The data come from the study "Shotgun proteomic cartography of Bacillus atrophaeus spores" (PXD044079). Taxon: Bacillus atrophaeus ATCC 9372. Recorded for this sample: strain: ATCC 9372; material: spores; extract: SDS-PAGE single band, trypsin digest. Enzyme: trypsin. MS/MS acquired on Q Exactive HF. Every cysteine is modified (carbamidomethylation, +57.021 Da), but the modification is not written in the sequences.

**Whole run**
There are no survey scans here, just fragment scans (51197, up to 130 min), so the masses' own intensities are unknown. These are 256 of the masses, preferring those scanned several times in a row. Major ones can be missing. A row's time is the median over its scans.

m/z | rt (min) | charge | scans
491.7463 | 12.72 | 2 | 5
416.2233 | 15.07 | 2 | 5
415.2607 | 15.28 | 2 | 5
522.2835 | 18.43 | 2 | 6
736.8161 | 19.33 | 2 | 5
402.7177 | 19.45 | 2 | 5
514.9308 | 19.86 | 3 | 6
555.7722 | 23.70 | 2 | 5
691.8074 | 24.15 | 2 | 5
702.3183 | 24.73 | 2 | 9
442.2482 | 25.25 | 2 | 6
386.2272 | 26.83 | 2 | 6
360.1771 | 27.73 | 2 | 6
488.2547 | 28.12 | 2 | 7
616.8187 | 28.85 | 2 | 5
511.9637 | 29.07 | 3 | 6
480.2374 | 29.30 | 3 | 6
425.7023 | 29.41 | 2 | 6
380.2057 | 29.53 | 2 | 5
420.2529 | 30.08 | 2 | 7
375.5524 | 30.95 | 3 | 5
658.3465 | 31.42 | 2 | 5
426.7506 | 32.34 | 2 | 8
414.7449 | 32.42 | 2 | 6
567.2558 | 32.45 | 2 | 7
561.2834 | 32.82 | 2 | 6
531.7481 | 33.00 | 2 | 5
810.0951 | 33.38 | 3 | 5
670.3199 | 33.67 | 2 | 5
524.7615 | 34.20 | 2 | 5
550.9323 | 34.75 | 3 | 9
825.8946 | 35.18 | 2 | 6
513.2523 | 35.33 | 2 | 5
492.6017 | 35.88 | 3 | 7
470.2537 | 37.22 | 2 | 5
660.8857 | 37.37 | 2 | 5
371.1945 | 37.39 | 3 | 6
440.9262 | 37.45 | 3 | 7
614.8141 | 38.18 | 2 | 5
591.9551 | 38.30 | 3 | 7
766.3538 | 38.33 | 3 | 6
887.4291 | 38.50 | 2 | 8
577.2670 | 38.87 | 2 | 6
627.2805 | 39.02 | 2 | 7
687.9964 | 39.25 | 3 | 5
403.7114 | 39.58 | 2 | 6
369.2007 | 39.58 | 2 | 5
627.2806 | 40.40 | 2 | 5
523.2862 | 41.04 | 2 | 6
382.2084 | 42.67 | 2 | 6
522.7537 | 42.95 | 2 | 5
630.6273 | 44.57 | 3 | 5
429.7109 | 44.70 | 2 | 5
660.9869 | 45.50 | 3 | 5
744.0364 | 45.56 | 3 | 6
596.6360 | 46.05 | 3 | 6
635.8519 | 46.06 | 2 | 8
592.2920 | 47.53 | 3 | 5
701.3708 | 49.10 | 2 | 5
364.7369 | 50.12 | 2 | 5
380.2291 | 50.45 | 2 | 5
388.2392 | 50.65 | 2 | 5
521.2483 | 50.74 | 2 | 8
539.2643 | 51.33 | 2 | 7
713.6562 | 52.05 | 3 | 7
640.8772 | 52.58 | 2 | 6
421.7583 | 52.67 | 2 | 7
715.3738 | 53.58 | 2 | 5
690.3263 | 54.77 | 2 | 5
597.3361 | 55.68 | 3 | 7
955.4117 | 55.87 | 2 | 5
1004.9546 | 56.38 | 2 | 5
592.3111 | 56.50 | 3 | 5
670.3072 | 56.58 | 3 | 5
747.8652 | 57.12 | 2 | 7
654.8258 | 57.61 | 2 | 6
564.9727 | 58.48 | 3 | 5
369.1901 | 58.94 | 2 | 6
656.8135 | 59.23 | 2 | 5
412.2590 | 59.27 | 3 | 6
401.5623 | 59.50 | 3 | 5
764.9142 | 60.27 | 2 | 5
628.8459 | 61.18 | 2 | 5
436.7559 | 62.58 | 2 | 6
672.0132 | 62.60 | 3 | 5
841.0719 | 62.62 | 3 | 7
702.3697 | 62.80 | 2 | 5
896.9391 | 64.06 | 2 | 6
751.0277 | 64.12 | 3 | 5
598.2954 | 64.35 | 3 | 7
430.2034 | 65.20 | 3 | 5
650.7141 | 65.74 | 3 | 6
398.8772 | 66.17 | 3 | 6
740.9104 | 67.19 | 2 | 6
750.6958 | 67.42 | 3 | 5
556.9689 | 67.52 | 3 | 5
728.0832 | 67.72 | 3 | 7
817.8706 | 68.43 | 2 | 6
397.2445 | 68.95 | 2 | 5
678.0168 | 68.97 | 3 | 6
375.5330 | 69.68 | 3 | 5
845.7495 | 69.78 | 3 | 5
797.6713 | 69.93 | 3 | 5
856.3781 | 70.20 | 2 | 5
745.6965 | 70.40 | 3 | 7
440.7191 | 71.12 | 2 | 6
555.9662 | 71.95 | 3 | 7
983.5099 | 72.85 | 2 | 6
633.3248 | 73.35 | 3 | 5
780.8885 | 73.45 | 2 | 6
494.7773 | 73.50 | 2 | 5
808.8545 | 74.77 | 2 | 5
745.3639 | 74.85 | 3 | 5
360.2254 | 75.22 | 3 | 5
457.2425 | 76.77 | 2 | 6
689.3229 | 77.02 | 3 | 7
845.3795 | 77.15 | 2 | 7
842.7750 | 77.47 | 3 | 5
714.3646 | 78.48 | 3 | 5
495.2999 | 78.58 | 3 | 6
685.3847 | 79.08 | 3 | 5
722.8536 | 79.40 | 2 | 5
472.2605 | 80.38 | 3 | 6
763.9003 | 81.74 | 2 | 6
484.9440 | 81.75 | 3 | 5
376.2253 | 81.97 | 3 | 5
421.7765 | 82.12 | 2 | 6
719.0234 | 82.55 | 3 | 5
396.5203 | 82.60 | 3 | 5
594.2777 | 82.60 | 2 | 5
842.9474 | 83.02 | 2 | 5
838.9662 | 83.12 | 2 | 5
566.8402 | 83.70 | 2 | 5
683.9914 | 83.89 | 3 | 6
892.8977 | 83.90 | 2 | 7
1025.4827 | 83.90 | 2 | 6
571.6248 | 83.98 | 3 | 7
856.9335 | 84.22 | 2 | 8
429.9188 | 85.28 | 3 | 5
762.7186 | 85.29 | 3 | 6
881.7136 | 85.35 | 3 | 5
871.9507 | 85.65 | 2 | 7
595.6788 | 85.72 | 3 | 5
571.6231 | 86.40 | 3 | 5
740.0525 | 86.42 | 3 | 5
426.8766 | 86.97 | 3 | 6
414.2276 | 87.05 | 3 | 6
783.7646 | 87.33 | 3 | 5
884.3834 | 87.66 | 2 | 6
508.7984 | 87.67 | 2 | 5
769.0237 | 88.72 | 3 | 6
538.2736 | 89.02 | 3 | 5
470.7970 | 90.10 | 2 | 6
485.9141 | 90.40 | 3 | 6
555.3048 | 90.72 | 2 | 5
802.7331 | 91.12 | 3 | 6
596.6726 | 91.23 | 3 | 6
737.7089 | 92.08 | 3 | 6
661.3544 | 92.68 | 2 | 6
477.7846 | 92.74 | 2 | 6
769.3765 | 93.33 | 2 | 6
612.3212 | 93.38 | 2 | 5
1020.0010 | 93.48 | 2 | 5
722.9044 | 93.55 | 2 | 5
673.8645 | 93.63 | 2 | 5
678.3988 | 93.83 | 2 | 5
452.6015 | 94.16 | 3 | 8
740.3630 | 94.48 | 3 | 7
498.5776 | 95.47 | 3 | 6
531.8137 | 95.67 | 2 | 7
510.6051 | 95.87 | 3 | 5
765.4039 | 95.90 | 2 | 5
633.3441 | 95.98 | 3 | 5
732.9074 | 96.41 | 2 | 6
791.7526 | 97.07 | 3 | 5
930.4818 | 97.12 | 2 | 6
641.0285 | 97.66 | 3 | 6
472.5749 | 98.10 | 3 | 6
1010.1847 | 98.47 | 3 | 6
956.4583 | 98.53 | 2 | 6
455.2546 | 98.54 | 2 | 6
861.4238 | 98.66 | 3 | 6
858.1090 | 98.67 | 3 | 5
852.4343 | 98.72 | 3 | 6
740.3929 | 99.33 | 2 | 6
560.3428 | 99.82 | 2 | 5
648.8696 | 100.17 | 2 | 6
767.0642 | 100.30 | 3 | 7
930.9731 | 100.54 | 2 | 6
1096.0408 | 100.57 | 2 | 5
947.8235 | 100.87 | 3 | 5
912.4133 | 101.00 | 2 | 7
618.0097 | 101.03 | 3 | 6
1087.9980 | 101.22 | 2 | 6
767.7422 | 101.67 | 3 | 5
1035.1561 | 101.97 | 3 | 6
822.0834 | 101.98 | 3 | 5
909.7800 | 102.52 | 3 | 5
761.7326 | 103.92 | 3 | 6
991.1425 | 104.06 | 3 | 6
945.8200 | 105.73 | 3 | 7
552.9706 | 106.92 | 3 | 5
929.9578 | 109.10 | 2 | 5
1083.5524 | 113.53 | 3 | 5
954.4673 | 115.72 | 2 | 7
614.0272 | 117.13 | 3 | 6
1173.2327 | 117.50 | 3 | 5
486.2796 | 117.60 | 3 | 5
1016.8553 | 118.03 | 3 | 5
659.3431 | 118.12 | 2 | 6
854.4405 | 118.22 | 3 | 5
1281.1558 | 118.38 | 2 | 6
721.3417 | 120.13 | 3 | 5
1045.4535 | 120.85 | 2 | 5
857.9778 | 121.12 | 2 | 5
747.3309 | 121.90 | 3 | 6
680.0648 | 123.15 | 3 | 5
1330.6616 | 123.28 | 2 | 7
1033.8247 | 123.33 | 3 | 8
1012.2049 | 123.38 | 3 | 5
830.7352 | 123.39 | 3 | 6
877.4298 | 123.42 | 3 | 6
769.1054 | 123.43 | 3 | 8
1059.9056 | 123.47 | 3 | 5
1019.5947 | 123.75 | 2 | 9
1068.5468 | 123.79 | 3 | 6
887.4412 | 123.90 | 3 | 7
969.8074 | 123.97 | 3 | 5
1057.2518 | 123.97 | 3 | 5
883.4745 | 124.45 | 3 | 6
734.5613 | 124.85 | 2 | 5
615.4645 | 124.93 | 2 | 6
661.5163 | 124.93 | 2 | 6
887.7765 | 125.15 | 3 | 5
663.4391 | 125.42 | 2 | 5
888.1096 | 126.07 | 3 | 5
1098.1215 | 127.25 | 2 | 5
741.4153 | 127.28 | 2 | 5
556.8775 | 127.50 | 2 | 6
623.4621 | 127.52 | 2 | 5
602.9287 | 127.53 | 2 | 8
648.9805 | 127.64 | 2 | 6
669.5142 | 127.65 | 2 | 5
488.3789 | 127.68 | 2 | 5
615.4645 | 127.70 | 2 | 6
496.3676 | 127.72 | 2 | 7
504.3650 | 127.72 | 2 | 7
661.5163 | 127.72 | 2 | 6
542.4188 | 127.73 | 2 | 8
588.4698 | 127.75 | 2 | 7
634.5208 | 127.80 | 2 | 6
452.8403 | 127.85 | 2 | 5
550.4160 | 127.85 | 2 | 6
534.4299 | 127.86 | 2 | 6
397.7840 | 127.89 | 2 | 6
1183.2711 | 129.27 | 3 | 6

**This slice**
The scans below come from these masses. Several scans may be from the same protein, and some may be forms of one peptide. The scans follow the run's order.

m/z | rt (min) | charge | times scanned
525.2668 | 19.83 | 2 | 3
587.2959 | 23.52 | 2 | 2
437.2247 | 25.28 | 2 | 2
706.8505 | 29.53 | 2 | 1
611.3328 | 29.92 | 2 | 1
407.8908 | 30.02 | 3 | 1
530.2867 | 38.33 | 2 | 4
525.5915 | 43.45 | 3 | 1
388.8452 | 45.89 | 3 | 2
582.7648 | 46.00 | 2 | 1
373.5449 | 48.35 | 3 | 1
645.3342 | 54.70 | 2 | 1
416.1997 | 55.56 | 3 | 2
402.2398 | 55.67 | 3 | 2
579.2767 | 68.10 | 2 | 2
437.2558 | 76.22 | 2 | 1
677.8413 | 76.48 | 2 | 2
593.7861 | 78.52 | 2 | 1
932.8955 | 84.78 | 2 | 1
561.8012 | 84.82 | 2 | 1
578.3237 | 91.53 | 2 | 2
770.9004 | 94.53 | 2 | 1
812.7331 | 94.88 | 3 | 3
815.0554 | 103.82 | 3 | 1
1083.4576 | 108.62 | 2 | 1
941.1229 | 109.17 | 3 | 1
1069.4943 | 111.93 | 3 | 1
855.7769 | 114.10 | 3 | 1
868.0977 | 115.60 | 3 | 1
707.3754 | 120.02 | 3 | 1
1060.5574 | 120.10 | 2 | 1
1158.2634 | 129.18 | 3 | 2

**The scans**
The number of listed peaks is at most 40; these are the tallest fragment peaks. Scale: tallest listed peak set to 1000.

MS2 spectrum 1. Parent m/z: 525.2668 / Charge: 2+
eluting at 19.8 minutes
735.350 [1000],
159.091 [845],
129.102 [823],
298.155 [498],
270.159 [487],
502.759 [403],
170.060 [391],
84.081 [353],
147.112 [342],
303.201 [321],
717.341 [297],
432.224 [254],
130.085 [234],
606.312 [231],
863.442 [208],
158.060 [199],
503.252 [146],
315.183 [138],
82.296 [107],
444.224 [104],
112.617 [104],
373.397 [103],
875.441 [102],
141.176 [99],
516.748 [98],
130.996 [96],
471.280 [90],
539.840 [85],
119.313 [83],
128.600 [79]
Peak assignments:
y1: 147.112
y3: 303.201
y6: 606.312
y7: 735.350
y8: 863.442
y8++: 432.224
b2: 315.183
b3: 444.224
y1-H2O: 129.102
y1-NH3: 130.085
y7-H2O: 717.341
b2-NH3: 298.155
parent-NH3++: 516.748
immonium K-NH3: 84.081
immonium W: 159.091
ID: WKETSDGVK - 0.99
From: Na+-efflux ABC transporter (ATP-binding protein) (BATR1942_02570, A0ABM5LU78)

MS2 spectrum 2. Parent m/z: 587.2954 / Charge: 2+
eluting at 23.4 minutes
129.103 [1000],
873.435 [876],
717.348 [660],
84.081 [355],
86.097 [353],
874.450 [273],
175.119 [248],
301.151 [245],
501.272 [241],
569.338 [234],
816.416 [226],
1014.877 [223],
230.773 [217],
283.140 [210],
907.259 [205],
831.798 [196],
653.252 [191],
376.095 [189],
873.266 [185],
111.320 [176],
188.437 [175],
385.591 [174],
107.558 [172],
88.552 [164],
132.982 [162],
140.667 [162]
Peak assignments:
y1: 175.119
y6: 717.348
y7: 816.416
y8: 873.435
y9++: 501.272
b3: 301.151
b3-H2O: 283.140
immonium K-NH3: 84.081
immonium L/I: 86.097
ID: DGKGVLENGER - 0.99
From: Isoleucine--tRNA ligase (ileS, A0ABM5LW45)

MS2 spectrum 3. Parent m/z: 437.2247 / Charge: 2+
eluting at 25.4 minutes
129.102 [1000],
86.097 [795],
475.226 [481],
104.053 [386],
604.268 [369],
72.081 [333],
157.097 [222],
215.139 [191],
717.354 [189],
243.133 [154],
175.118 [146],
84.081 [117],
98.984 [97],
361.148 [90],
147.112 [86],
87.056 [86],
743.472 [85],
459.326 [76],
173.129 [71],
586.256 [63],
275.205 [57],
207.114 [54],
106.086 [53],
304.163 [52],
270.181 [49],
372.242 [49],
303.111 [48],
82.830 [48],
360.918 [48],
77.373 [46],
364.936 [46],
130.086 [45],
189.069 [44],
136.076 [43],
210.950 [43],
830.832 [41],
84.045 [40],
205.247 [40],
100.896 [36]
Peak assignments:
y1: 175.118
y2: 304.163
y4: 475.226
y5: 604.268
y6: 717.354
b2: 157.097
b3: 270.181
y5-H2O: 586.256
a2: 129.102
internal LE-CO: 215.139
internal LE: 243.133
immonium V: 72.081
immonium E-H2O: 84.045
immonium L/I: 86.097
immonium N: 87.056
ID: GVLENGER - 0.99
From: Isoleucine--tRNA ligase (ileS, A0ABM5LW45)

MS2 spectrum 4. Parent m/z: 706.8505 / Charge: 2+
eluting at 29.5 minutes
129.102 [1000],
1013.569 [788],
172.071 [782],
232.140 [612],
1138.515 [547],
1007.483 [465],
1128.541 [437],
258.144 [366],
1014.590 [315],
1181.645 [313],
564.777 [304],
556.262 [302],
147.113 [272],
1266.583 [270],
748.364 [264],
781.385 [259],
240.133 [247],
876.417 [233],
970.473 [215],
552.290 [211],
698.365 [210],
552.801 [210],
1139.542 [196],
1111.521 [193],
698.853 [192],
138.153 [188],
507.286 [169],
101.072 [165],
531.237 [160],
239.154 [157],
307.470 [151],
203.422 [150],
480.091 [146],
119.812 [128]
Peak assignments:
y1: 147.113
y9: 1128.541
y9++: 564.777
b2: 172.071
b7: 781.385
b9: 1007.483
b10: 1138.515
b11: 1266.583
y1-H2O: 129.102
y2-NH3: 258.144
y9-NH3: 1111.521
y9-NH3++: 556.262
immonium Q: 101.072
ID: GNLPNREPEMQK - 0.99
From: Isoleucine--tRNA ligase (ileS, A0ABM5LW45)

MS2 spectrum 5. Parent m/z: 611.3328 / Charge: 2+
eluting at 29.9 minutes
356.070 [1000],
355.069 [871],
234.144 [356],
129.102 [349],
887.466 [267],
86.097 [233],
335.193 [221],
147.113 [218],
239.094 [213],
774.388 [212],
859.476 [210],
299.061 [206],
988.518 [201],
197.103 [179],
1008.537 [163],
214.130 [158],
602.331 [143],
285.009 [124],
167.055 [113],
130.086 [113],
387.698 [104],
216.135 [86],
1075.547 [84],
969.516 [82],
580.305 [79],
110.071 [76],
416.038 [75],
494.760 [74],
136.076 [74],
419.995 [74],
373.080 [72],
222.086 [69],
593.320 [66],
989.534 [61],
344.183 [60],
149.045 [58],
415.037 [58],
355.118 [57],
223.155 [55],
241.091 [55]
Peak assignments:
y1: 147.113
y2: 234.144
y3: 335.193
y9: 1008.537
b2: 214.130
b6++: 344.183
b7: 774.388
b7++: 387.698
b8: 887.466
b9: 988.518
b9++: 494.760
b10: 1075.547
y1-H2O: 129.102
y1-NH3: 130.086
y2-H2O: 216.135
b2-NH3: 197.103
a8: 859.476
parent-H2O++: 602.331
immonium L/I: 86.097
immonium Y: 136.076
ID: GRPVNYSITSK - 0.99
From: Na+-efflux ABC transporter (ATP-binding protein) (BATR1942_02570, A0ABM5LU78)

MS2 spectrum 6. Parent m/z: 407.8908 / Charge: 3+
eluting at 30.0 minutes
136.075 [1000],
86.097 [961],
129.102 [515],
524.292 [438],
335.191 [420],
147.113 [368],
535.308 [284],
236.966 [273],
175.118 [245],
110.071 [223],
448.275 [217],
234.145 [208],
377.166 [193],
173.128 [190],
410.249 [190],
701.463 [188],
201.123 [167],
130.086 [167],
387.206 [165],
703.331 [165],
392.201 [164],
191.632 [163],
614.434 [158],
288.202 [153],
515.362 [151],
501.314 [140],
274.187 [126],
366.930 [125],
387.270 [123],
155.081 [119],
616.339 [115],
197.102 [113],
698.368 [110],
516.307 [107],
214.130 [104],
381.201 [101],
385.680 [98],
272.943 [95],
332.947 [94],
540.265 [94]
Same neutral mass as scan 5, at another charge and at about the same time. Recurring here: scan 5's b2, y1, y2 and y3.
Peak assignments:
y1: 147.113
y2: 234.145
y3: 335.191
y4: 448.275
y5: 535.308
y6: 698.368
b2: 214.130
b4: 410.249
b5: 524.292
y1-H2O: 129.102
y1-NH3: 130.086
b2-NH3: 197.102
internal SI-CO: 173.128
internal SI: 201.123
immonium L/I: 86.097
immonium Y: 136.075
ID: GRPVNYSITSK - 0.99
From: Na+-efflux ABC transporter (ATP-binding protein) (BATR1942_02570, A0ABM5LU78)

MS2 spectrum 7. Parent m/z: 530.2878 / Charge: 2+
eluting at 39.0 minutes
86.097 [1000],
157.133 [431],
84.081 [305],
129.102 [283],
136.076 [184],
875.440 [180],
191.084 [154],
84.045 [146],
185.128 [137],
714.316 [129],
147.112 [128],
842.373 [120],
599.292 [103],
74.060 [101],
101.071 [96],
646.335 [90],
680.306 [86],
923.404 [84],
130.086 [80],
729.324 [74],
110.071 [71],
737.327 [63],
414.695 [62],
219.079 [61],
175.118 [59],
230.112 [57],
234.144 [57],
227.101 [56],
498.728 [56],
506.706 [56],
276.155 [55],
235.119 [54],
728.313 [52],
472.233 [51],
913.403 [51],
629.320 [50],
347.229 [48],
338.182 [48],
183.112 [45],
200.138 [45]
Peak assignments:
y1: 147.112
y2: 276.155
y5: 646.335
y7: 875.440
b2: 185.128
y1-H2O: 129.102
y1-NH3: 130.086
y5-NH3: 629.320
a2: 157.133
internal TQ: 230.112
immonium T: 74.060
immonium E-H2O: 84.045
immonium K-NH3: 84.081
immonium L/I: 86.097
immonium Q: 101.071
ID: AITQQLEEK - 0.99
From: Isoleucine--tRNA ligase (ileS, A0ABM5LW45)

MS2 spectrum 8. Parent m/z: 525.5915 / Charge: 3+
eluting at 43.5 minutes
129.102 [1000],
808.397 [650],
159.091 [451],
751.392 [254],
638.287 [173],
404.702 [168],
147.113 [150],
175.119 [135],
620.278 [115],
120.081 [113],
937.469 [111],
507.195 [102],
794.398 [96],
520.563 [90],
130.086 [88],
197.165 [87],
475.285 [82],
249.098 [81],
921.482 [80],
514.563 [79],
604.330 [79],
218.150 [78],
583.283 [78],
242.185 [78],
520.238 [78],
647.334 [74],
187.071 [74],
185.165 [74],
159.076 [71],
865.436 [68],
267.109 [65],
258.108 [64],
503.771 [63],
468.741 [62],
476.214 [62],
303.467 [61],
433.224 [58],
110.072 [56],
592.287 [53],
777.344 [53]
Peak assignments:
y1: 147.113
y2: 218.150
y4: 475.285
y5: 604.330
y6: 751.392
y7: 937.469
b2: 267.109
b6: 638.287
y1-H2O: 129.102
y1-NH3: 130.086
b2-H2O: 249.098
b5-H2O: 507.195
b6-H2O: 620.278
immonium H: 110.072
immonium F: 120.081
immonium W: 159.091
ID: EHGSNIWFEKEAK - 0.99
From: Isoleucine--tRNA ligase (ileS, A0ABM5LW45)

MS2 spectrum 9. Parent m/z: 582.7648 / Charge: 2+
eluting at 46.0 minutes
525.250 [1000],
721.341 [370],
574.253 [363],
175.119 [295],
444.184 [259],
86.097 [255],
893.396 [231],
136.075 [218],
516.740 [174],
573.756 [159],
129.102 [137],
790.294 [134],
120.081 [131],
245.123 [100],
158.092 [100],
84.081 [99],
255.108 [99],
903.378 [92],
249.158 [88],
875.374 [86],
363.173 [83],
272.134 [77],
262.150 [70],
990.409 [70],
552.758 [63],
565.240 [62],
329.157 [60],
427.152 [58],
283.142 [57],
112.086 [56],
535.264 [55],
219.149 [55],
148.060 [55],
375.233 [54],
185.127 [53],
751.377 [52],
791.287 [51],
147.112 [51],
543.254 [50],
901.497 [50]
Peak assignments:
y1: 175.119
y2: 262.150
y3: 375.233
y4: 535.264
y5: 721.341
y7: 893.396
y8++: 525.250
b2: 272.134
b3: 329.157
b4: 444.184
b6: 790.294
b7: 903.378
b8: 990.409
y1-NH3: 158.092
y2-NH3: 245.123
y7-H2O: 875.374
y8-NH3++: 516.740
b2-NH3: 255.108
b4-NH3: 427.152
parent-H2O++: 573.756
parent-NH3++: 574.253
immonium L/I: 86.097
immonium R-NH3: 112.086
ID: DRGDWCISR - 0.99
From: Isoleucine--tRNA ligase (ileS, A0ABM5LW45)

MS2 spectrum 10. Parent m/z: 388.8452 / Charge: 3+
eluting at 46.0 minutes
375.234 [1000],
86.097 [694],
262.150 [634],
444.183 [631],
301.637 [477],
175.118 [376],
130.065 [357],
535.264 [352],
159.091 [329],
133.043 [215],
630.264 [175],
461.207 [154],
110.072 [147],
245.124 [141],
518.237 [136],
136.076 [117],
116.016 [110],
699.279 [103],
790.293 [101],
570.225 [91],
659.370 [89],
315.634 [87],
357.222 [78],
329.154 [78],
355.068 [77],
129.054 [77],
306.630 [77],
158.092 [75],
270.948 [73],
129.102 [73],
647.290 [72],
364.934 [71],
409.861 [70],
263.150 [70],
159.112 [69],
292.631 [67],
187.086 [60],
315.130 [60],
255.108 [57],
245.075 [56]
Same neutral mass as scan 9, in a different charge state and at about the same time. Shared peaks include that scan's b3, b4, b6, y1, y2, y3 and y4.
Peak assignments:
y1: 175.118
y2: 262.150
y3: 375.234
y4: 535.264
b3: 329.154
b4: 444.183
b5: 630.264
b5++: 315.634
b6: 790.293
y1-NH3: 158.092
y2-NH3: 245.124
y3-H2O: 357.222
y4-NH3: 518.237
b2-NH3: 255.108
b5-H2O++: 306.630
immonium L/I: 86.097
immonium C(cam): 133.043
immonium W: 159.091
ID: DRGDWCISR - 0.99
From: Isoleucine--tRNA ligase (ileS, A0ABM5LW45)

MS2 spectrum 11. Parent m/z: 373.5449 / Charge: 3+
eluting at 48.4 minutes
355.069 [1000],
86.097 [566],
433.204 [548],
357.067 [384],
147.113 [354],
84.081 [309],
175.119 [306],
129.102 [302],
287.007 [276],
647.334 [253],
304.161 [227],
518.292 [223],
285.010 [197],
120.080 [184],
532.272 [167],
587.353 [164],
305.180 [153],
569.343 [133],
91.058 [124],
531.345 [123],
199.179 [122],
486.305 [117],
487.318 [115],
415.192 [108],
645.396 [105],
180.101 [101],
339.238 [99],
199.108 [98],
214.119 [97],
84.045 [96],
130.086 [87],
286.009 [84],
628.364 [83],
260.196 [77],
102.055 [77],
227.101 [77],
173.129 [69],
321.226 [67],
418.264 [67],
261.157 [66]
Peak assignments:
y1: 175.119
y2: 304.161
y3: 433.204
y4: 532.272
b3: 339.238
b4: 486.305
b5: 587.353
y3-H2O: 415.192
b3-H2O: 321.226
b5-H2O: 569.343
immonium E-H2O: 84.045
immonium K-NH3: 84.081
immonium L/I: 86.097
immonium E: 102.055
immonium F: 120.080
ID: KPLFTVEER - 0.99
From: Phosphopantetheine adenylyltransferase (coaD, A0ABN3ZAN8)

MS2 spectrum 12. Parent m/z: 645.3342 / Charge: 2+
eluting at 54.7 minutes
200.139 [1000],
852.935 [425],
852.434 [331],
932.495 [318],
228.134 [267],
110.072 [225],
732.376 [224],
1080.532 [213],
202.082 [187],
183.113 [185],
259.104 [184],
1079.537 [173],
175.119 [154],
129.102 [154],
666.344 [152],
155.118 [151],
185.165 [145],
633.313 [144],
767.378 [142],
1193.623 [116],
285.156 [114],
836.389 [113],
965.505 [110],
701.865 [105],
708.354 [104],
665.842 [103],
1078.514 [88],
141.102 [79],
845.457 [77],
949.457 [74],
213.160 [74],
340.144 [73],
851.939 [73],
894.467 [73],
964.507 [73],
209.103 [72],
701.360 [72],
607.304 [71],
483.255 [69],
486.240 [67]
Peak assignments:
y1: 175.119
y4: 486.240
y5: 633.313
y6: 732.376
y7: 845.457
y8: 932.495
b2: 202.082
b3: 259.104
immonium H: 110.072
ID: NSGVSIVFSSHR - 0.99
From: Na+-efflux ABC transporter (ATP-binding protein) (BATR1942_02570, A0ABM5LU78)

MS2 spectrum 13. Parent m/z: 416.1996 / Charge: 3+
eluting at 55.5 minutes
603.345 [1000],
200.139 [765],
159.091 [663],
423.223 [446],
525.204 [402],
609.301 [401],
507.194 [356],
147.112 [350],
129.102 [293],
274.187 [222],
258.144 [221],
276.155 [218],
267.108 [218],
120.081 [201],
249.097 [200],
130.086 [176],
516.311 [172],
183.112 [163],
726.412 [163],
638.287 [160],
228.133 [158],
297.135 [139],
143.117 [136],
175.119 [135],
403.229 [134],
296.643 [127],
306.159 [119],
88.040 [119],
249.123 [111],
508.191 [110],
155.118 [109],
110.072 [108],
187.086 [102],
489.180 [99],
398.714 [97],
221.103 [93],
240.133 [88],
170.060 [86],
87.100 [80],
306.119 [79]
Compared with scan 8, the neutral mass is about 328.18 Da lighter. Recurring here: that scan's b2, b6 and y1. Shifted by that mass: that scan's y5 to 276.155 (y2 here), y6 to 423.223 (y3 here), y7 to 609.301 (y4 here).
Peak assignments:
y1: 147.112
y2: 276.155
y3: 423.223
y4: 609.301
b2: 267.108
b5: 525.204
b6: 638.287
y1-H2O: 129.102
y1-NH3: 130.086
y2-H2O: 258.144
y4-NH3++: 296.643
b2-H2O: 249.097
b3-H2O: 306.119
b5-H2O: 507.194
internal NI-CO: 200.139
internal NI: 228.133
immonium H: 110.072
immonium F: 120.081
immonium W: 159.091
ID: EHGSNIWFEK - 0.99
From: Isoleucine--tRNA ligase (ileS, A0ABM5LW45)

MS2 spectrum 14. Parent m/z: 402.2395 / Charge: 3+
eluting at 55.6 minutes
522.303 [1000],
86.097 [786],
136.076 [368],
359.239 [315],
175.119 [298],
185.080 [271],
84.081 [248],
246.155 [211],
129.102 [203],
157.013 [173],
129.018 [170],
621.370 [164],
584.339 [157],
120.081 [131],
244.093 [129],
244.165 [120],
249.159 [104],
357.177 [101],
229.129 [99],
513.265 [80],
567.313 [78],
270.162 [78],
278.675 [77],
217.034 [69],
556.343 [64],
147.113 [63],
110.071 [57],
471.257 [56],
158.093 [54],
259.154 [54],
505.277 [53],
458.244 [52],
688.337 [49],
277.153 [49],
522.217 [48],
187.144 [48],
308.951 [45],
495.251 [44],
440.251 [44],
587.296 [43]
Peak assignments:
y1: 175.119
y2: 246.155
y3: 359.239
y4: 522.303
y5: 621.370
b4: 471.257
b5: 584.339
y1-NH3: 158.093
y2-NH3: 229.129
y4-NH3: 505.277
b5-NH3: 567.313
a5: 556.343
internal DQ: 244.093
internal YL-CO: 249.159
internal YL: 277.153
internal DQL: 357.177
immonium K-NH3: 84.081
immonium L/I: 86.097
immonium Y: 136.076
ID: VKDQLVYLAR - 0.98
From: Na+-efflux ABC transporter (ATP-binding protein) (BATR1942_02570, A0ABM5LU78)

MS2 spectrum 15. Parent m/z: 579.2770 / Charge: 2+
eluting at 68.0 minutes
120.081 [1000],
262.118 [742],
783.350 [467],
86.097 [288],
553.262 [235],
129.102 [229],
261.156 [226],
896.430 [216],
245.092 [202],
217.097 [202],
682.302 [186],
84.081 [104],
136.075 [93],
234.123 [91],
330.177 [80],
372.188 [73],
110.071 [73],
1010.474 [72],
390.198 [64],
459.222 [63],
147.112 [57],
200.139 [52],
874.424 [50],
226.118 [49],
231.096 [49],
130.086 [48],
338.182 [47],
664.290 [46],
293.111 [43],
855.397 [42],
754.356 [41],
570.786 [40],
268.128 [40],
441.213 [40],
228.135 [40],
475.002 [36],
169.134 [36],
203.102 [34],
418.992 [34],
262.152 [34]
Peak assignments:
y1: 147.112
y2: 261.156
y3: 390.198
y4: 553.262
y5: 682.302
y6: 783.350
y7: 896.430
y8: 1010.474
b2: 262.118
y1-H2O: 129.102
y1-NH3: 130.086
y3-H2O: 372.188
y4-H2O++: 268.128
y5-H2O: 664.290
b2-NH3: 245.092
b4-NH3: 459.222
a2: 234.123
internal NI-CO: 200.139
internal TE-CO: 203.102
internal NI: 228.135
internal TE: 231.096
internal EY: 293.111
immonium K-NH3: 84.081
immonium L/I: 86.097
immonium F: 120.081
immonium Y: 136.075
ID: FNITEYENK - 0.99
From: Na+-efflux ABC transporter (ATP-binding protein) (BATR1942_02570, A0ABM5LU78)

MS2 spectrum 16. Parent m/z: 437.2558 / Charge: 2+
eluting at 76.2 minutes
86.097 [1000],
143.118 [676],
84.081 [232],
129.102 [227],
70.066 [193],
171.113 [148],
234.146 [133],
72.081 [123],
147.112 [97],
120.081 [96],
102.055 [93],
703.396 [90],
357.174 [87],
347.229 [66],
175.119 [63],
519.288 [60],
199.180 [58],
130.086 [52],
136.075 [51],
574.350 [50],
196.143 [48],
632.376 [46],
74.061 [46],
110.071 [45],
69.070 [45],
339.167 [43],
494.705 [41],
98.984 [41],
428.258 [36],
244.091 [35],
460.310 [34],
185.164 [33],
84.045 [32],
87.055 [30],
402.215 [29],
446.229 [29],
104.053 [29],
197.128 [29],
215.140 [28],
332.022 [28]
Peak assignments:
y1: 147.112
y2: 234.146
y3: 347.229
y4: 460.310
y5: 574.350
y6: 703.396
b2: 171.113
y1-H2O: 129.102
y1-NH3: 130.086
a2: 143.118
parent-H2O++: 428.258
internal EN: 244.091
internal LEN-H2O: 339.167
internal LEN: 357.174
immonium E-H2O: 84.045
immonium K-NH3: 84.081
immonium L/I: 86.097
immonium N: 87.055
immonium E: 102.055
ID: GLENLLSK - 0.99
From: AraR (BATR1942_14970, A0ABM5M161)

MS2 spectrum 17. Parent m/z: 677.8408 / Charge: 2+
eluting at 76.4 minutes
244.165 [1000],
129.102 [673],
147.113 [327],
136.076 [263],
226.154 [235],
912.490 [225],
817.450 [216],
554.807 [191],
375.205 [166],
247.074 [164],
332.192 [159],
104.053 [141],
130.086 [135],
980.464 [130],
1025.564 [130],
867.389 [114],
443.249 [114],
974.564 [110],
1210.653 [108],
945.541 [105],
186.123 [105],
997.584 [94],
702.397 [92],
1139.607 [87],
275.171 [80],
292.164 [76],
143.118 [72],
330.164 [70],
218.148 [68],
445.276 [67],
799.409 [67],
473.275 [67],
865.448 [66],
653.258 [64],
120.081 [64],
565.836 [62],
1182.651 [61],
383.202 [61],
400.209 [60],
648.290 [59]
Peak assignments:
y1: 147.113
y2: 244.165
y3: 375.205
y7: 817.450
y8: 945.541
y8++: 473.275
y9++: 554.807
b2: 247.074
b5: 653.258
b7: 867.389
y1-H2O: 129.102
y1-NH3: 130.086
y2-H2O: 226.154
internal YK: 292.164
internal DTL: 330.164
internal DTLL: 443.249
immonium M: 104.053
immonium Y: 136.076
ID: MDYKDTLLMPK - 0.99
From: Isoleucine--tRNA ligase (ileS, A0ABM5LW45)

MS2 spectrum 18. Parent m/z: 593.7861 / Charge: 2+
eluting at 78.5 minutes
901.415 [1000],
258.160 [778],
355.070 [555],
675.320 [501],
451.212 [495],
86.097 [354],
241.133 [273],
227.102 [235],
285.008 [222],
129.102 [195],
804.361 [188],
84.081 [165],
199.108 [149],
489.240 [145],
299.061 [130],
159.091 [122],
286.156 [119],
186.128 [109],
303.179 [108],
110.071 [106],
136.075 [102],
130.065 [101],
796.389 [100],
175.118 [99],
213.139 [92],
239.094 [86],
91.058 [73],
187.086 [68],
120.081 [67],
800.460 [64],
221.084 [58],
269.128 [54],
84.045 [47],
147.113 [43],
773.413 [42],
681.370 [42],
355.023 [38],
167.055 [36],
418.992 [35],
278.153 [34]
Peak assignments:
y1: 175.118
y2: 303.179
y4: 489.240
y5: 675.320
y6: 804.361
y7: 901.415
y7++: 451.212
b2: 286.156
a2: 258.160
internal PE-CO: 199.108
internal PE: 227.102
immonium E-H2O: 84.045
immonium W: 159.091
ID: WVPEWGEQR - 0.99
From: Isoleucine--tRNA ligase (ileS, A0ABM5LW45)

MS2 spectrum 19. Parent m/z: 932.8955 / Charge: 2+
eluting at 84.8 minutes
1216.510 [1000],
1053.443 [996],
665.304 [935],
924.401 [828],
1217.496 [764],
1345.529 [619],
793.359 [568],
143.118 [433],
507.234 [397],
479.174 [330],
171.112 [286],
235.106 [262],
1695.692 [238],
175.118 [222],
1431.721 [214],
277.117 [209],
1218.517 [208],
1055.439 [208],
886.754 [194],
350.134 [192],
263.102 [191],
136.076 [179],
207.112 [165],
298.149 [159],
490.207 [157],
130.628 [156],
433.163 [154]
Peak assignments:
y1: 175.118
y4: 507.234
y6: 665.304
y7: 793.359
y8: 924.401
y9: 1053.443
y10: 1216.510
b2: 171.112
y4-NH3: 490.207
a2: 143.118
internal DF-CO: 235.106
internal DF: 263.102
internal FE: 277.117
internal SDF: 350.134
internal SDFE: 479.174
immonium Y: 136.076
ID: AVSDFEYEMQGTSMNR - 0.99
From: Phosphopantetheine adenylyltransferase (coaD, A0ABN3ZAN8)

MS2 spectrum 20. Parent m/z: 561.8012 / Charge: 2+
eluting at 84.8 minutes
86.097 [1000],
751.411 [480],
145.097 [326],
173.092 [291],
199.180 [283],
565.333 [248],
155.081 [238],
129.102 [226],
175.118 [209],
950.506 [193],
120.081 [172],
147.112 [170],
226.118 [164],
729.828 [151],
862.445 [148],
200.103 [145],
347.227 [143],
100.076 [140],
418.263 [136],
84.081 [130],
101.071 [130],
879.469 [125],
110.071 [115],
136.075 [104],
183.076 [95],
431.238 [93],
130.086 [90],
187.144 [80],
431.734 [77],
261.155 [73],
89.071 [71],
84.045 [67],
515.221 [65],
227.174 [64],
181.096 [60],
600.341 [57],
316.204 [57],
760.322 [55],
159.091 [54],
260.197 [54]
Peak assignments:
y1: 147.112
y2: 260.197
y3: 347.227
y4: 418.263
y5: 565.333
y6: 751.411
y7: 879.469
y8: 950.506
b2: 173.092
y1-H2O: 129.102
y1-NH3: 130.086
y7-NH3: 862.445
b2-H2O: 155.081
b3-H2O: 226.118
a2: 145.097
internal AQ: 200.103
immonium Q-NH3: 84.045
immonium K-NH3: 84.081
immonium L/I: 86.097
immonium Q: 101.071
immonium F: 120.081
immonium W: 159.091
ID: ATAQWFASIK - 0.99
From: Isoleucine--tRNA ligase (ileS, A0ABM5LW45)

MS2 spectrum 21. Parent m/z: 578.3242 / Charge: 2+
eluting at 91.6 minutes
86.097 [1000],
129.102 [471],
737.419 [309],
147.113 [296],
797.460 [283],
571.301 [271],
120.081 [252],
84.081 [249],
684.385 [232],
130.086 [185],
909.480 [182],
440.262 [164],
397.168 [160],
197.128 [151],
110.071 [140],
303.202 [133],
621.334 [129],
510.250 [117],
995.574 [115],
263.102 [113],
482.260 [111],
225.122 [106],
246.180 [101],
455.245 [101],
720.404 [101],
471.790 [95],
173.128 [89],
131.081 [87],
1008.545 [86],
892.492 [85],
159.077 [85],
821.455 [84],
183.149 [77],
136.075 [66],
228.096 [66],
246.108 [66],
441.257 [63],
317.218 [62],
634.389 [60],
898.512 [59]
Peak assignments:
y1: 147.113
y2: 246.180
y3: 317.218
y6: 634.389
y7: 797.460
b2: 159.077
b3: 246.108
y1-H2O: 129.102
y1-NH3: 130.086
b3-H2O: 228.096
a2: 131.081
immonium K-NH3: 84.081
immonium L/I: 86.097
immonium F: 120.081
immonium Y: 136.075
ID: SASIYVAFAVK - 0.99
From: Isoleucine--tRNA ligase (ileS, A0ABM5LW45)

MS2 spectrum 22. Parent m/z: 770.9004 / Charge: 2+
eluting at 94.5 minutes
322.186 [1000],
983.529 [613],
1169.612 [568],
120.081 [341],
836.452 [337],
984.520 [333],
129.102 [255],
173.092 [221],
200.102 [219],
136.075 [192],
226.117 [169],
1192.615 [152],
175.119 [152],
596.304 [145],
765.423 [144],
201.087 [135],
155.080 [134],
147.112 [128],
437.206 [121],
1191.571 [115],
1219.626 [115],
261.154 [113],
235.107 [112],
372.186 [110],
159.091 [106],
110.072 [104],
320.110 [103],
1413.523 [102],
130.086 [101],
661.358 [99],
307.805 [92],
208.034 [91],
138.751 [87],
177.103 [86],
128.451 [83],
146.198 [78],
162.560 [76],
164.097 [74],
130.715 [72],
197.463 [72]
Against scan 20, the neutral mass is about 418.20 Da heavier. The peaks in common include that scan's b2. Shifted by that mass: that scan's y3 to 765.423 (y6 here), y4 to 836.452 (y7 here), y5 to 983.529 (y8 here), y6 to 1169.612 (y9 here).
Peak assignments:
y1: 175.119
y2: 322.186
y3: 437.206
y6: 765.423
y7: 836.452
y8: 983.529
y9: 1169.612
b2: 173.092
b4: 372.186
y5-NH3: 661.358
b2-H2O: 155.080
b3-H2O: 226.117
internal AQ: 200.102
immonium F: 120.081
immonium W: 159.091
ID: ATAQWFASIKDFR - 0.99
From: Isoleucine--tRNA ligase (ileS, A0ABM5LW45)

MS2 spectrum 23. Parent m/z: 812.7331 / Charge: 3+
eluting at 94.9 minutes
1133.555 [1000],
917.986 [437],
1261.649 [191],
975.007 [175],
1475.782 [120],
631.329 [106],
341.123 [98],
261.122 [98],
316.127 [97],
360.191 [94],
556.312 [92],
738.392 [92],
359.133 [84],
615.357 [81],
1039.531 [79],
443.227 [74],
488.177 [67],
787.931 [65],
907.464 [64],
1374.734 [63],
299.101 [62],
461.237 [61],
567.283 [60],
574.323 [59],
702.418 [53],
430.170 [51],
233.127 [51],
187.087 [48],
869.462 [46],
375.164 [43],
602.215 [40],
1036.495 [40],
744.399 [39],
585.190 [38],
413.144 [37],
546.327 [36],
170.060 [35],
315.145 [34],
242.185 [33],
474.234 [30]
Peak assignments:
y5: 615.357
y6: 744.399
y7: 907.464
y8: 1036.495
y9: 1133.555
y9++: 567.283
y10: 1261.649
y10++: 631.329
y11: 1374.734
y12: 1475.782
y12++: 738.392
y13++: 787.931
y14++: 869.462
y15++: 917.986
y16++: 975.007
y17++: 1039.531
b3: 359.133
b4: 488.177
b5: 602.215
b3-H2O: 341.123
b5-NH3: 585.190
internal PY-CO: 233.127
internal LK: 242.185
internal PY: 261.122
internal WE: 316.127
internal PYV: 360.191
internal NPY: 375.164
internal WEN: 430.170
internal PYVT: 461.237
internal NPYV: 474.234
internal PYVTL: 574.323
internal PYVTLK: 702.418
ID: GDWENPYVTLKPEYEAQQIR - 0.99
From: Isoleucine--tRNA ligase (ileS, A0ABM5LW45)

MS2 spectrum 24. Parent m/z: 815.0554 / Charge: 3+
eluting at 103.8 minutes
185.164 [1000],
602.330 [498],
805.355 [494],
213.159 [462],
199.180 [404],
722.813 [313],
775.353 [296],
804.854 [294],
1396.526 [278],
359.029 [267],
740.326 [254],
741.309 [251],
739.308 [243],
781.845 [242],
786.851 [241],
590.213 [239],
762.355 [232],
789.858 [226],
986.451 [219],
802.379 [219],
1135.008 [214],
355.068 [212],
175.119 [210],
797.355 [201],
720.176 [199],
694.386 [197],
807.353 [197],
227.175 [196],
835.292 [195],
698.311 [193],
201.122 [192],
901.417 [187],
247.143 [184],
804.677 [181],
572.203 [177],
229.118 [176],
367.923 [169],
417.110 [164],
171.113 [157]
Peak assignments: nothing assigned
ID: none found

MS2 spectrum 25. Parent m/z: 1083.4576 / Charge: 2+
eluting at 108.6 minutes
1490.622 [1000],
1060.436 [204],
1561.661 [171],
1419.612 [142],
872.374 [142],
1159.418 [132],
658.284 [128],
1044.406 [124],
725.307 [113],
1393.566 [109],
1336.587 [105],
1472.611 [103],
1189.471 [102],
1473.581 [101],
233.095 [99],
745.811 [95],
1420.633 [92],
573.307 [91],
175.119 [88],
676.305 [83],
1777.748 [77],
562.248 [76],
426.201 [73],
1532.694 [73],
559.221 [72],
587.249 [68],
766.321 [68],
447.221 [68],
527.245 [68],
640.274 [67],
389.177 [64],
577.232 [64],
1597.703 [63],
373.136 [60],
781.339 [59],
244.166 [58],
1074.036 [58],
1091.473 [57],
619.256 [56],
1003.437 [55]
Peak assignments:
y4: 447.221
y5: 562.248
y6: 725.307
y7: 872.374
y8: 1003.437
y9: 1060.436
y10: 1189.471
y12: 1393.566
y13: 1490.622
y13++: 745.811
y14: 1561.661
y14++: 781.339
y16: 1777.748
b7: 676.305
y13-H2O: 1472.611
y13-NH3: 1473.581
b6-H2O: 587.249
b7-H2O: 658.284
internal MT: 233.095
internal PGFEGM: 619.256
ID: GVMTSEAPGFEGMFYDDANK - 0.99
From: Isoleucine--tRNA ligase (ileS, A0ABM5LW45)

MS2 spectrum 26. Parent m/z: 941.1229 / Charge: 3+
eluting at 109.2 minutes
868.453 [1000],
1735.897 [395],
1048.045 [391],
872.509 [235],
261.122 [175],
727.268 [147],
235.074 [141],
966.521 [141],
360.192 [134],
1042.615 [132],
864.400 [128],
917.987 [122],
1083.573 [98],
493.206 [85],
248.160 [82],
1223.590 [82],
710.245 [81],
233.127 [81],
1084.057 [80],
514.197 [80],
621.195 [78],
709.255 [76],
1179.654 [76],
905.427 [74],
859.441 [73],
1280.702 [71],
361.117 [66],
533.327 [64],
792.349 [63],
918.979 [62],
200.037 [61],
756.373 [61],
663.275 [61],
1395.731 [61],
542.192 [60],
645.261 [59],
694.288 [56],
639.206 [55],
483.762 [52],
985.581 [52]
Peak assignments:
y2: 248.160
y5: 533.327
y8: 872.509
y9: 985.581
y10: 1042.615
y11: 1179.654
y12: 1280.702
y13: 1395.731
y16: 1735.897
y16++: 868.453
y17++: 917.987
y19++: 1048.045
y20++: 1083.573
b2: 235.074
b5: 542.192
b7: 727.268
y16-H2O++: 859.441
b4-H2O: 361.117
b6-NH3: 639.206
b7-CH4SO: 663.275
b7-H2O: 709.255
b7-NH3: 710.245
a5: 514.197
internal PY-CO: 233.127
internal PY: 261.122
internal PYV: 360.192
internal PGWDTH: 694.288
ID: SM(+15.99)SGYNAPYVPGWDTHGLPIETALTK - 0.99
From: Isoleucine--tRNA ligase (ileS, A0ABM5LW45)

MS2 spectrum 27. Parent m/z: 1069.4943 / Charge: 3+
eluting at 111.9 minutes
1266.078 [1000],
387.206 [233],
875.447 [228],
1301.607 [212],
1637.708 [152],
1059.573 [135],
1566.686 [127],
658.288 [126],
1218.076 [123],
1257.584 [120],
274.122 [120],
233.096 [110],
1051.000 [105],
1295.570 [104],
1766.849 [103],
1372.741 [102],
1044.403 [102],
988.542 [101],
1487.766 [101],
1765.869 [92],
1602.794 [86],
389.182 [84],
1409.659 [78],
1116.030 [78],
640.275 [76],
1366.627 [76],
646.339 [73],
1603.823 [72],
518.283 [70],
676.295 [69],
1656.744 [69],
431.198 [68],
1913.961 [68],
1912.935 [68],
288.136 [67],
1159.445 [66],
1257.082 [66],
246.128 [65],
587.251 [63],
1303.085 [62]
Compared with scan 25, the neutral mass is about 1040.56 Da heavier. Recurring here: scan 25's b7. Shifted by that mass, divided by the ion's charge: scan 25's y4 to 1487.766 (y13 here), y5 to 1602.794 (y14 here), y6 to 1765.869 (y15 here), y7 to 1912.935 (y16 here), y13++ to 1266.078 (y22++ here).
Peak assignments:
y4: 518.283
y5: 646.339
y7: 875.447
y8: 988.542
y9: 1059.573
y12: 1372.741
y13: 1487.766
y14: 1602.794
y15: 1765.869
y16: 1912.935
y18++: 1051.000
y22++: 1266.078
y23++: 1301.607
y25++: 1409.659
b3: 288.136
b4: 389.182
b7: 676.295
y22-H2O++: 1257.082
y22-NH3++: 1257.584
y28-NH3++: 1566.686
b6-H2O: 587.251
b7-H2O: 658.288
internal MT: 233.096
ID: GVMTSEAPGFEGMFYDDANKAITQQLEEK - 0.99
From: Isoleucine--tRNA ligase (ileS, A0ABM5LW45)

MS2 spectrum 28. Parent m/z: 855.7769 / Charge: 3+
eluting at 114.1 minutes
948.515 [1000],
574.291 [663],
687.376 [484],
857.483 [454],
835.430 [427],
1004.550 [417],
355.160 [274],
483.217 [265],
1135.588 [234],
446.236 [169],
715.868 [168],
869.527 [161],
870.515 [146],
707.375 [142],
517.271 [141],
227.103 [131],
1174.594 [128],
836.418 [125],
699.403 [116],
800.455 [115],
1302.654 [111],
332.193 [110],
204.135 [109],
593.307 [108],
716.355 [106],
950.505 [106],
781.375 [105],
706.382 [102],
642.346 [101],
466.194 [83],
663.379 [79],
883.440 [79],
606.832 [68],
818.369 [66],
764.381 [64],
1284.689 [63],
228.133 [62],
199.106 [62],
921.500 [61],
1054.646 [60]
Peak assignments:
y2: 204.135
y4: 332.193
y5: 446.236
y6: 517.271
y7: 574.291
y8: 687.376
y9: 800.455
y10: 857.483
y11: 1004.550
y12: 1135.588
b6: 593.307
b7: 706.382
b8: 835.430
b9: 948.515
b11: 1174.594
b12: 1302.654
b13++: 715.868
b14++: 781.375
b16++: 883.440
internal PE-CO: 199.106
internal PE: 227.103
internal PEQ: 355.160
internal PEQQ: 483.217
ID: AVDGLHLEIPEQQMFGLLGANGAGK - 0.99
From: Na+-efflux ABC transporter (ATP-binding protein) (BATR1942_02570, A0ABM5LU78)

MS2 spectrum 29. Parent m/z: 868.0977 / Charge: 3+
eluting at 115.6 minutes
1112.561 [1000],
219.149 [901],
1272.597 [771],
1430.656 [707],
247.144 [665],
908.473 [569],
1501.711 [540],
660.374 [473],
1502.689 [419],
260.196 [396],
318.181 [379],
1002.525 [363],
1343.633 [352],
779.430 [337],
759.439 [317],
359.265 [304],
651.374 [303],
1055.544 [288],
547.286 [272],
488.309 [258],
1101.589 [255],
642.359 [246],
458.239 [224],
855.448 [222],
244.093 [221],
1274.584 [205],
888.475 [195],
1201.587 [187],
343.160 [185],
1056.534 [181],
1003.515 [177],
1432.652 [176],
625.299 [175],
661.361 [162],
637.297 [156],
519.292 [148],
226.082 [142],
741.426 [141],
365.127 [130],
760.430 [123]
Peak assignments:
y2: 260.196
y3: 359.265
y4: 488.309
y5: 651.374
y6: 779.430
y7: 908.473
y8: 1055.544
y9: 1112.561
y10: 1272.597
y11: 1343.633
y12: 1430.656
y13: 1501.711
b2: 247.144
b3: 318.181
b6: 547.286
b7: 660.374
b8: 759.439
b9: 888.475
b10: 1002.525
b11: 1101.589
b5-H2O: 458.239
b7-H2O: 642.359
b8-H2O: 741.426
a2: 219.149
a6: 519.292
internal EN-H2O: 226.082
internal EN: 244.093
internal VEN: 343.160
internal CGF: 365.127
ID: FVAASALVENVASACGFEQYEVLK - 0.99
From: Isoleucine--tRNA ligase (ileS, A0ABM5LW45)

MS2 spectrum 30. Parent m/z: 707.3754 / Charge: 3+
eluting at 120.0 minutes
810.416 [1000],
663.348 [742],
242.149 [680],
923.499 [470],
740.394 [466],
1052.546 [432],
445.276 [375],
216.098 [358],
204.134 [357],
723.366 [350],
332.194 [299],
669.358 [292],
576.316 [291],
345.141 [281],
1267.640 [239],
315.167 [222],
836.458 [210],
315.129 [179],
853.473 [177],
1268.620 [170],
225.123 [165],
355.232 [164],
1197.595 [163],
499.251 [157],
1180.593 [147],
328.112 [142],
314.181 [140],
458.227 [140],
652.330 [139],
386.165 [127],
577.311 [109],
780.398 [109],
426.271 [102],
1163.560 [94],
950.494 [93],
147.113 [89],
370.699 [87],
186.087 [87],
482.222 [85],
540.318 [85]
Peak assignments:
y1: 147.113
y2: 204.134
y3: 332.194
y4: 445.276
y5: 576.316
y6: 663.348
y7: 810.416
y8: 923.499
y9: 1052.546
y10: 1180.593
y11: 1267.640
b2: 242.149
b3: 355.232
b4: 426.271
b5: 540.318
b6: 669.358
b7: 740.394
b8: 853.473
b11: 1197.595
y3-H2O: 314.181
y3-NH3: 315.167
y10-NH3: 1163.560
b2-NH3: 225.123
b6-NH3: 652.330
b7-NH3: 723.366
b8-NH3: 836.458
internal AN: 186.087
internal SQ: 216.098
internal ANE: 315.129
internal SQE: 345.141
internal ANEA: 386.165
internal ISQE: 458.227
ID: LQIANEAISQELFSMLQGK - 0.99
From: Na+-efflux ABC transporter (ATP-binding protein) (BATR1942_02570, A0ABM5LU78)

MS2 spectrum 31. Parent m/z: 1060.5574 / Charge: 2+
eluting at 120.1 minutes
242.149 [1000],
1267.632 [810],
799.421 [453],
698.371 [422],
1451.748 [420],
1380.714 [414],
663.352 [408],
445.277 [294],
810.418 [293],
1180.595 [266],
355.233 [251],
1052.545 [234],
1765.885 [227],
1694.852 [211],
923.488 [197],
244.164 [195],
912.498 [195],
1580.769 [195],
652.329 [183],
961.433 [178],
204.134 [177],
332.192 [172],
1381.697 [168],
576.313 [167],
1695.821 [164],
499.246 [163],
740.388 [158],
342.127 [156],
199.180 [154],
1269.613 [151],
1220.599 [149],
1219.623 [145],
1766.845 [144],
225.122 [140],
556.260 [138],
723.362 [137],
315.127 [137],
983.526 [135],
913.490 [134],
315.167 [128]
The same neutral mass as scan 30, in a different charge state and at about the same time. Recurring here: that scan's y4, y5, y6, y7, y8, y9, y10 and y11.
Peak assignments:
y2: 204.134
y3: 332.192
y4: 445.277
y5: 576.313
y6: 663.352
y7: 810.418
y8: 923.488
y9: 1052.545
y10: 1180.595
y11: 1267.632
y12: 1380.714
y13: 1451.748
y14: 1580.769
y15: 1694.852
y16: 1765.885
b2: 242.149
b3: 355.233
b7: 740.388
y3-NH3: 315.167
b2-NH3: 225.122
b6-NH3: 652.329
b7-NH3: 723.362
internal ANE: 315.127
ID: LQIANEAISQELFSMLQGK - 0.99
From: Na+-efflux ABC transporter (ATP-binding protein) (BATR1942_02570, A0ABM5LU78)

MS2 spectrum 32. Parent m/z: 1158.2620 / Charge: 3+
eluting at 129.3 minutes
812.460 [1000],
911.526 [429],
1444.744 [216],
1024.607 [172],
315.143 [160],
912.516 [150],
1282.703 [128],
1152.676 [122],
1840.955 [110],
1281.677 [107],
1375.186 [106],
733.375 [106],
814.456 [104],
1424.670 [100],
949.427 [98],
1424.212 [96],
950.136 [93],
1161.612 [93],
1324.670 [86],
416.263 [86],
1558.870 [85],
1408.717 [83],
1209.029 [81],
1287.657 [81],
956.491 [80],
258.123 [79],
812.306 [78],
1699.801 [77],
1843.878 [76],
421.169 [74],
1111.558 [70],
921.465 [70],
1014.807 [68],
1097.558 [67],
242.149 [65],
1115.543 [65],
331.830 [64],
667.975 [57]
Peak assignments:
y25++: 1424.212
b2: 258.123
b3: 315.143
b13: 1444.744
b17: 1840.955
ID: AWGVPIPVFYAENGEPIITDETIEHVSALFR isolated at M+2 - 0.60; SQSSNDTFPTAMHVAGVLAIYEQLVPALDQLR isolated at M+1 - 0.15
From: Isoleucine--tRNA ligase (ileS, A0ABM5LW45), if the peptide is right

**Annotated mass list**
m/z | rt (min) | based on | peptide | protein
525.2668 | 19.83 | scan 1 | WKETSDGVK | Na+-efflux ABC transporter (ATP-binding protein) (A0ABM5LU78)
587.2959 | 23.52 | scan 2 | DGKGVLENGER | ileS
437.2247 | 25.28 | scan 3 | GVLENGER | ileS
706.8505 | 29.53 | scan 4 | GNLPNREPEMQK | ileS
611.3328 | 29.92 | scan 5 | GRPVNYSITSK | Na+-efflux ABC transporter (ATP-binding protein) (A0ABM5LU78)
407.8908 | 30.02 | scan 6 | GRPVNYSITSK | Na+-efflux ABC transporter (ATP-binding protein) (A0ABM5LU78)
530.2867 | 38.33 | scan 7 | AITQQLEEK | ileS
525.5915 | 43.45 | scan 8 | EHGSNIWFEKEAK | ileS
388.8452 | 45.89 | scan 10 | DRGDWCISR | ileS
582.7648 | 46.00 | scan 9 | DRGDWCISR | ileS
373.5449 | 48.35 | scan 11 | KPLFTVEER | coaD
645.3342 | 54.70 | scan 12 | NSGVSIVFSSHR | Na+-efflux ABC transporter (ATP-binding protein) (A0ABM5LU78)
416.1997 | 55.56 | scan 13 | EHGSNIWFEK | ileS
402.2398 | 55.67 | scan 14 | VKDQLVYLAR | Na+-efflux ABC transporter (ATP-binding protein) (A0ABM5LU78)
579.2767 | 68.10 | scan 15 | FNITEYENK | Na+-efflux ABC transporter (ATP-binding protein) (A0ABM5LU78)
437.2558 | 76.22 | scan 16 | GLENLLSK | AraR (A0ABM5M161)
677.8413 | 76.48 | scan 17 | MDYKDTLLMPK | ileS
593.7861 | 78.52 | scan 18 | WVPEWGEQR | ileS
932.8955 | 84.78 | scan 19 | AVSDFEYEMQGTSMNR | coaD
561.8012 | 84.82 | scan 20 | ATAQWFASIK | ileS
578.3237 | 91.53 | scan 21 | SASIYVAFAVK | ileS
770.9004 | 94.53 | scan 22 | ATAQWFASIKDFR | ileS
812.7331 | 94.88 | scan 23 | GDWENPYVTLKPEYEAQQIR | ileS
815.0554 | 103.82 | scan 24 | no label | -
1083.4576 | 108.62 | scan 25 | GVMTSEAPGFEGMFYDDANK | ileS
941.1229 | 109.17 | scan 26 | SM(+15.99)SGYNAPYVPGWDTHGLPIETALTK | ileS
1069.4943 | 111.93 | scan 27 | GVMTSEAPGFEGMFYDDANKAITQQLEEK | ileS
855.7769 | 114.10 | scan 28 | AVDGLHLEIPEQQMFGLLGANGAGK | Na+-efflux ABC transporter (ATP-binding protein) (A0ABM5LU78)
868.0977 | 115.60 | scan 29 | FVAASALVENVASACGFEQYEVLK | ileS
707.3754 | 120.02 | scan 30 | LQIANEAISQELFSMLQGK | Na+-efflux ABC transporter (ATP-binding protein) (A0ABM5LU78)
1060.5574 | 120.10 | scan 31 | LQIANEAISQELFSMLQGK | Na+-efflux ABC transporter (ATP-binding protein) (A0ABM5LU78)
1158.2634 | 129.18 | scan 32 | AWGVPIPVFYAENGEPIITDETIEHVSALFR isolated at M+2 (uncertain) | ileS, if the peptide is right

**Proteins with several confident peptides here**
- Scans 1, 5, 6, 12, 14, 15, 28, 30 and 31: 7 peptides of Na+-efflux ABC transporter (ATP-binding protein) (BATR1942_02570, A0ABM5LU78). These scans cover residues 16-40, 62-72, 88-97, 117-125, 177-188 and 245-272 of its 298 residues.
- Scans 2, 3, 4, 7, 8, 9, 10, 13, 17, 18, 20, 21, 22, 23, 25, 26, 27 and 29: 17 peptides of Isoleucine--tRNA ligase (ileS, A0ABM5LW45). These scans cover residues 1-11, 18-29, 82-107, 147-166, 206-227, 262-285, 352-380, 407-419, 431-439, 446-454 and 488-500 of its 920 residues. Scan 32 may belong here too.
- Scans 11 and 19: 2 peptides of Phosphopantetheine adenylyltransferase (coaD, A0ABN3ZAN8). These scans cover residues 43-51 and 92-107 of its 161 residues.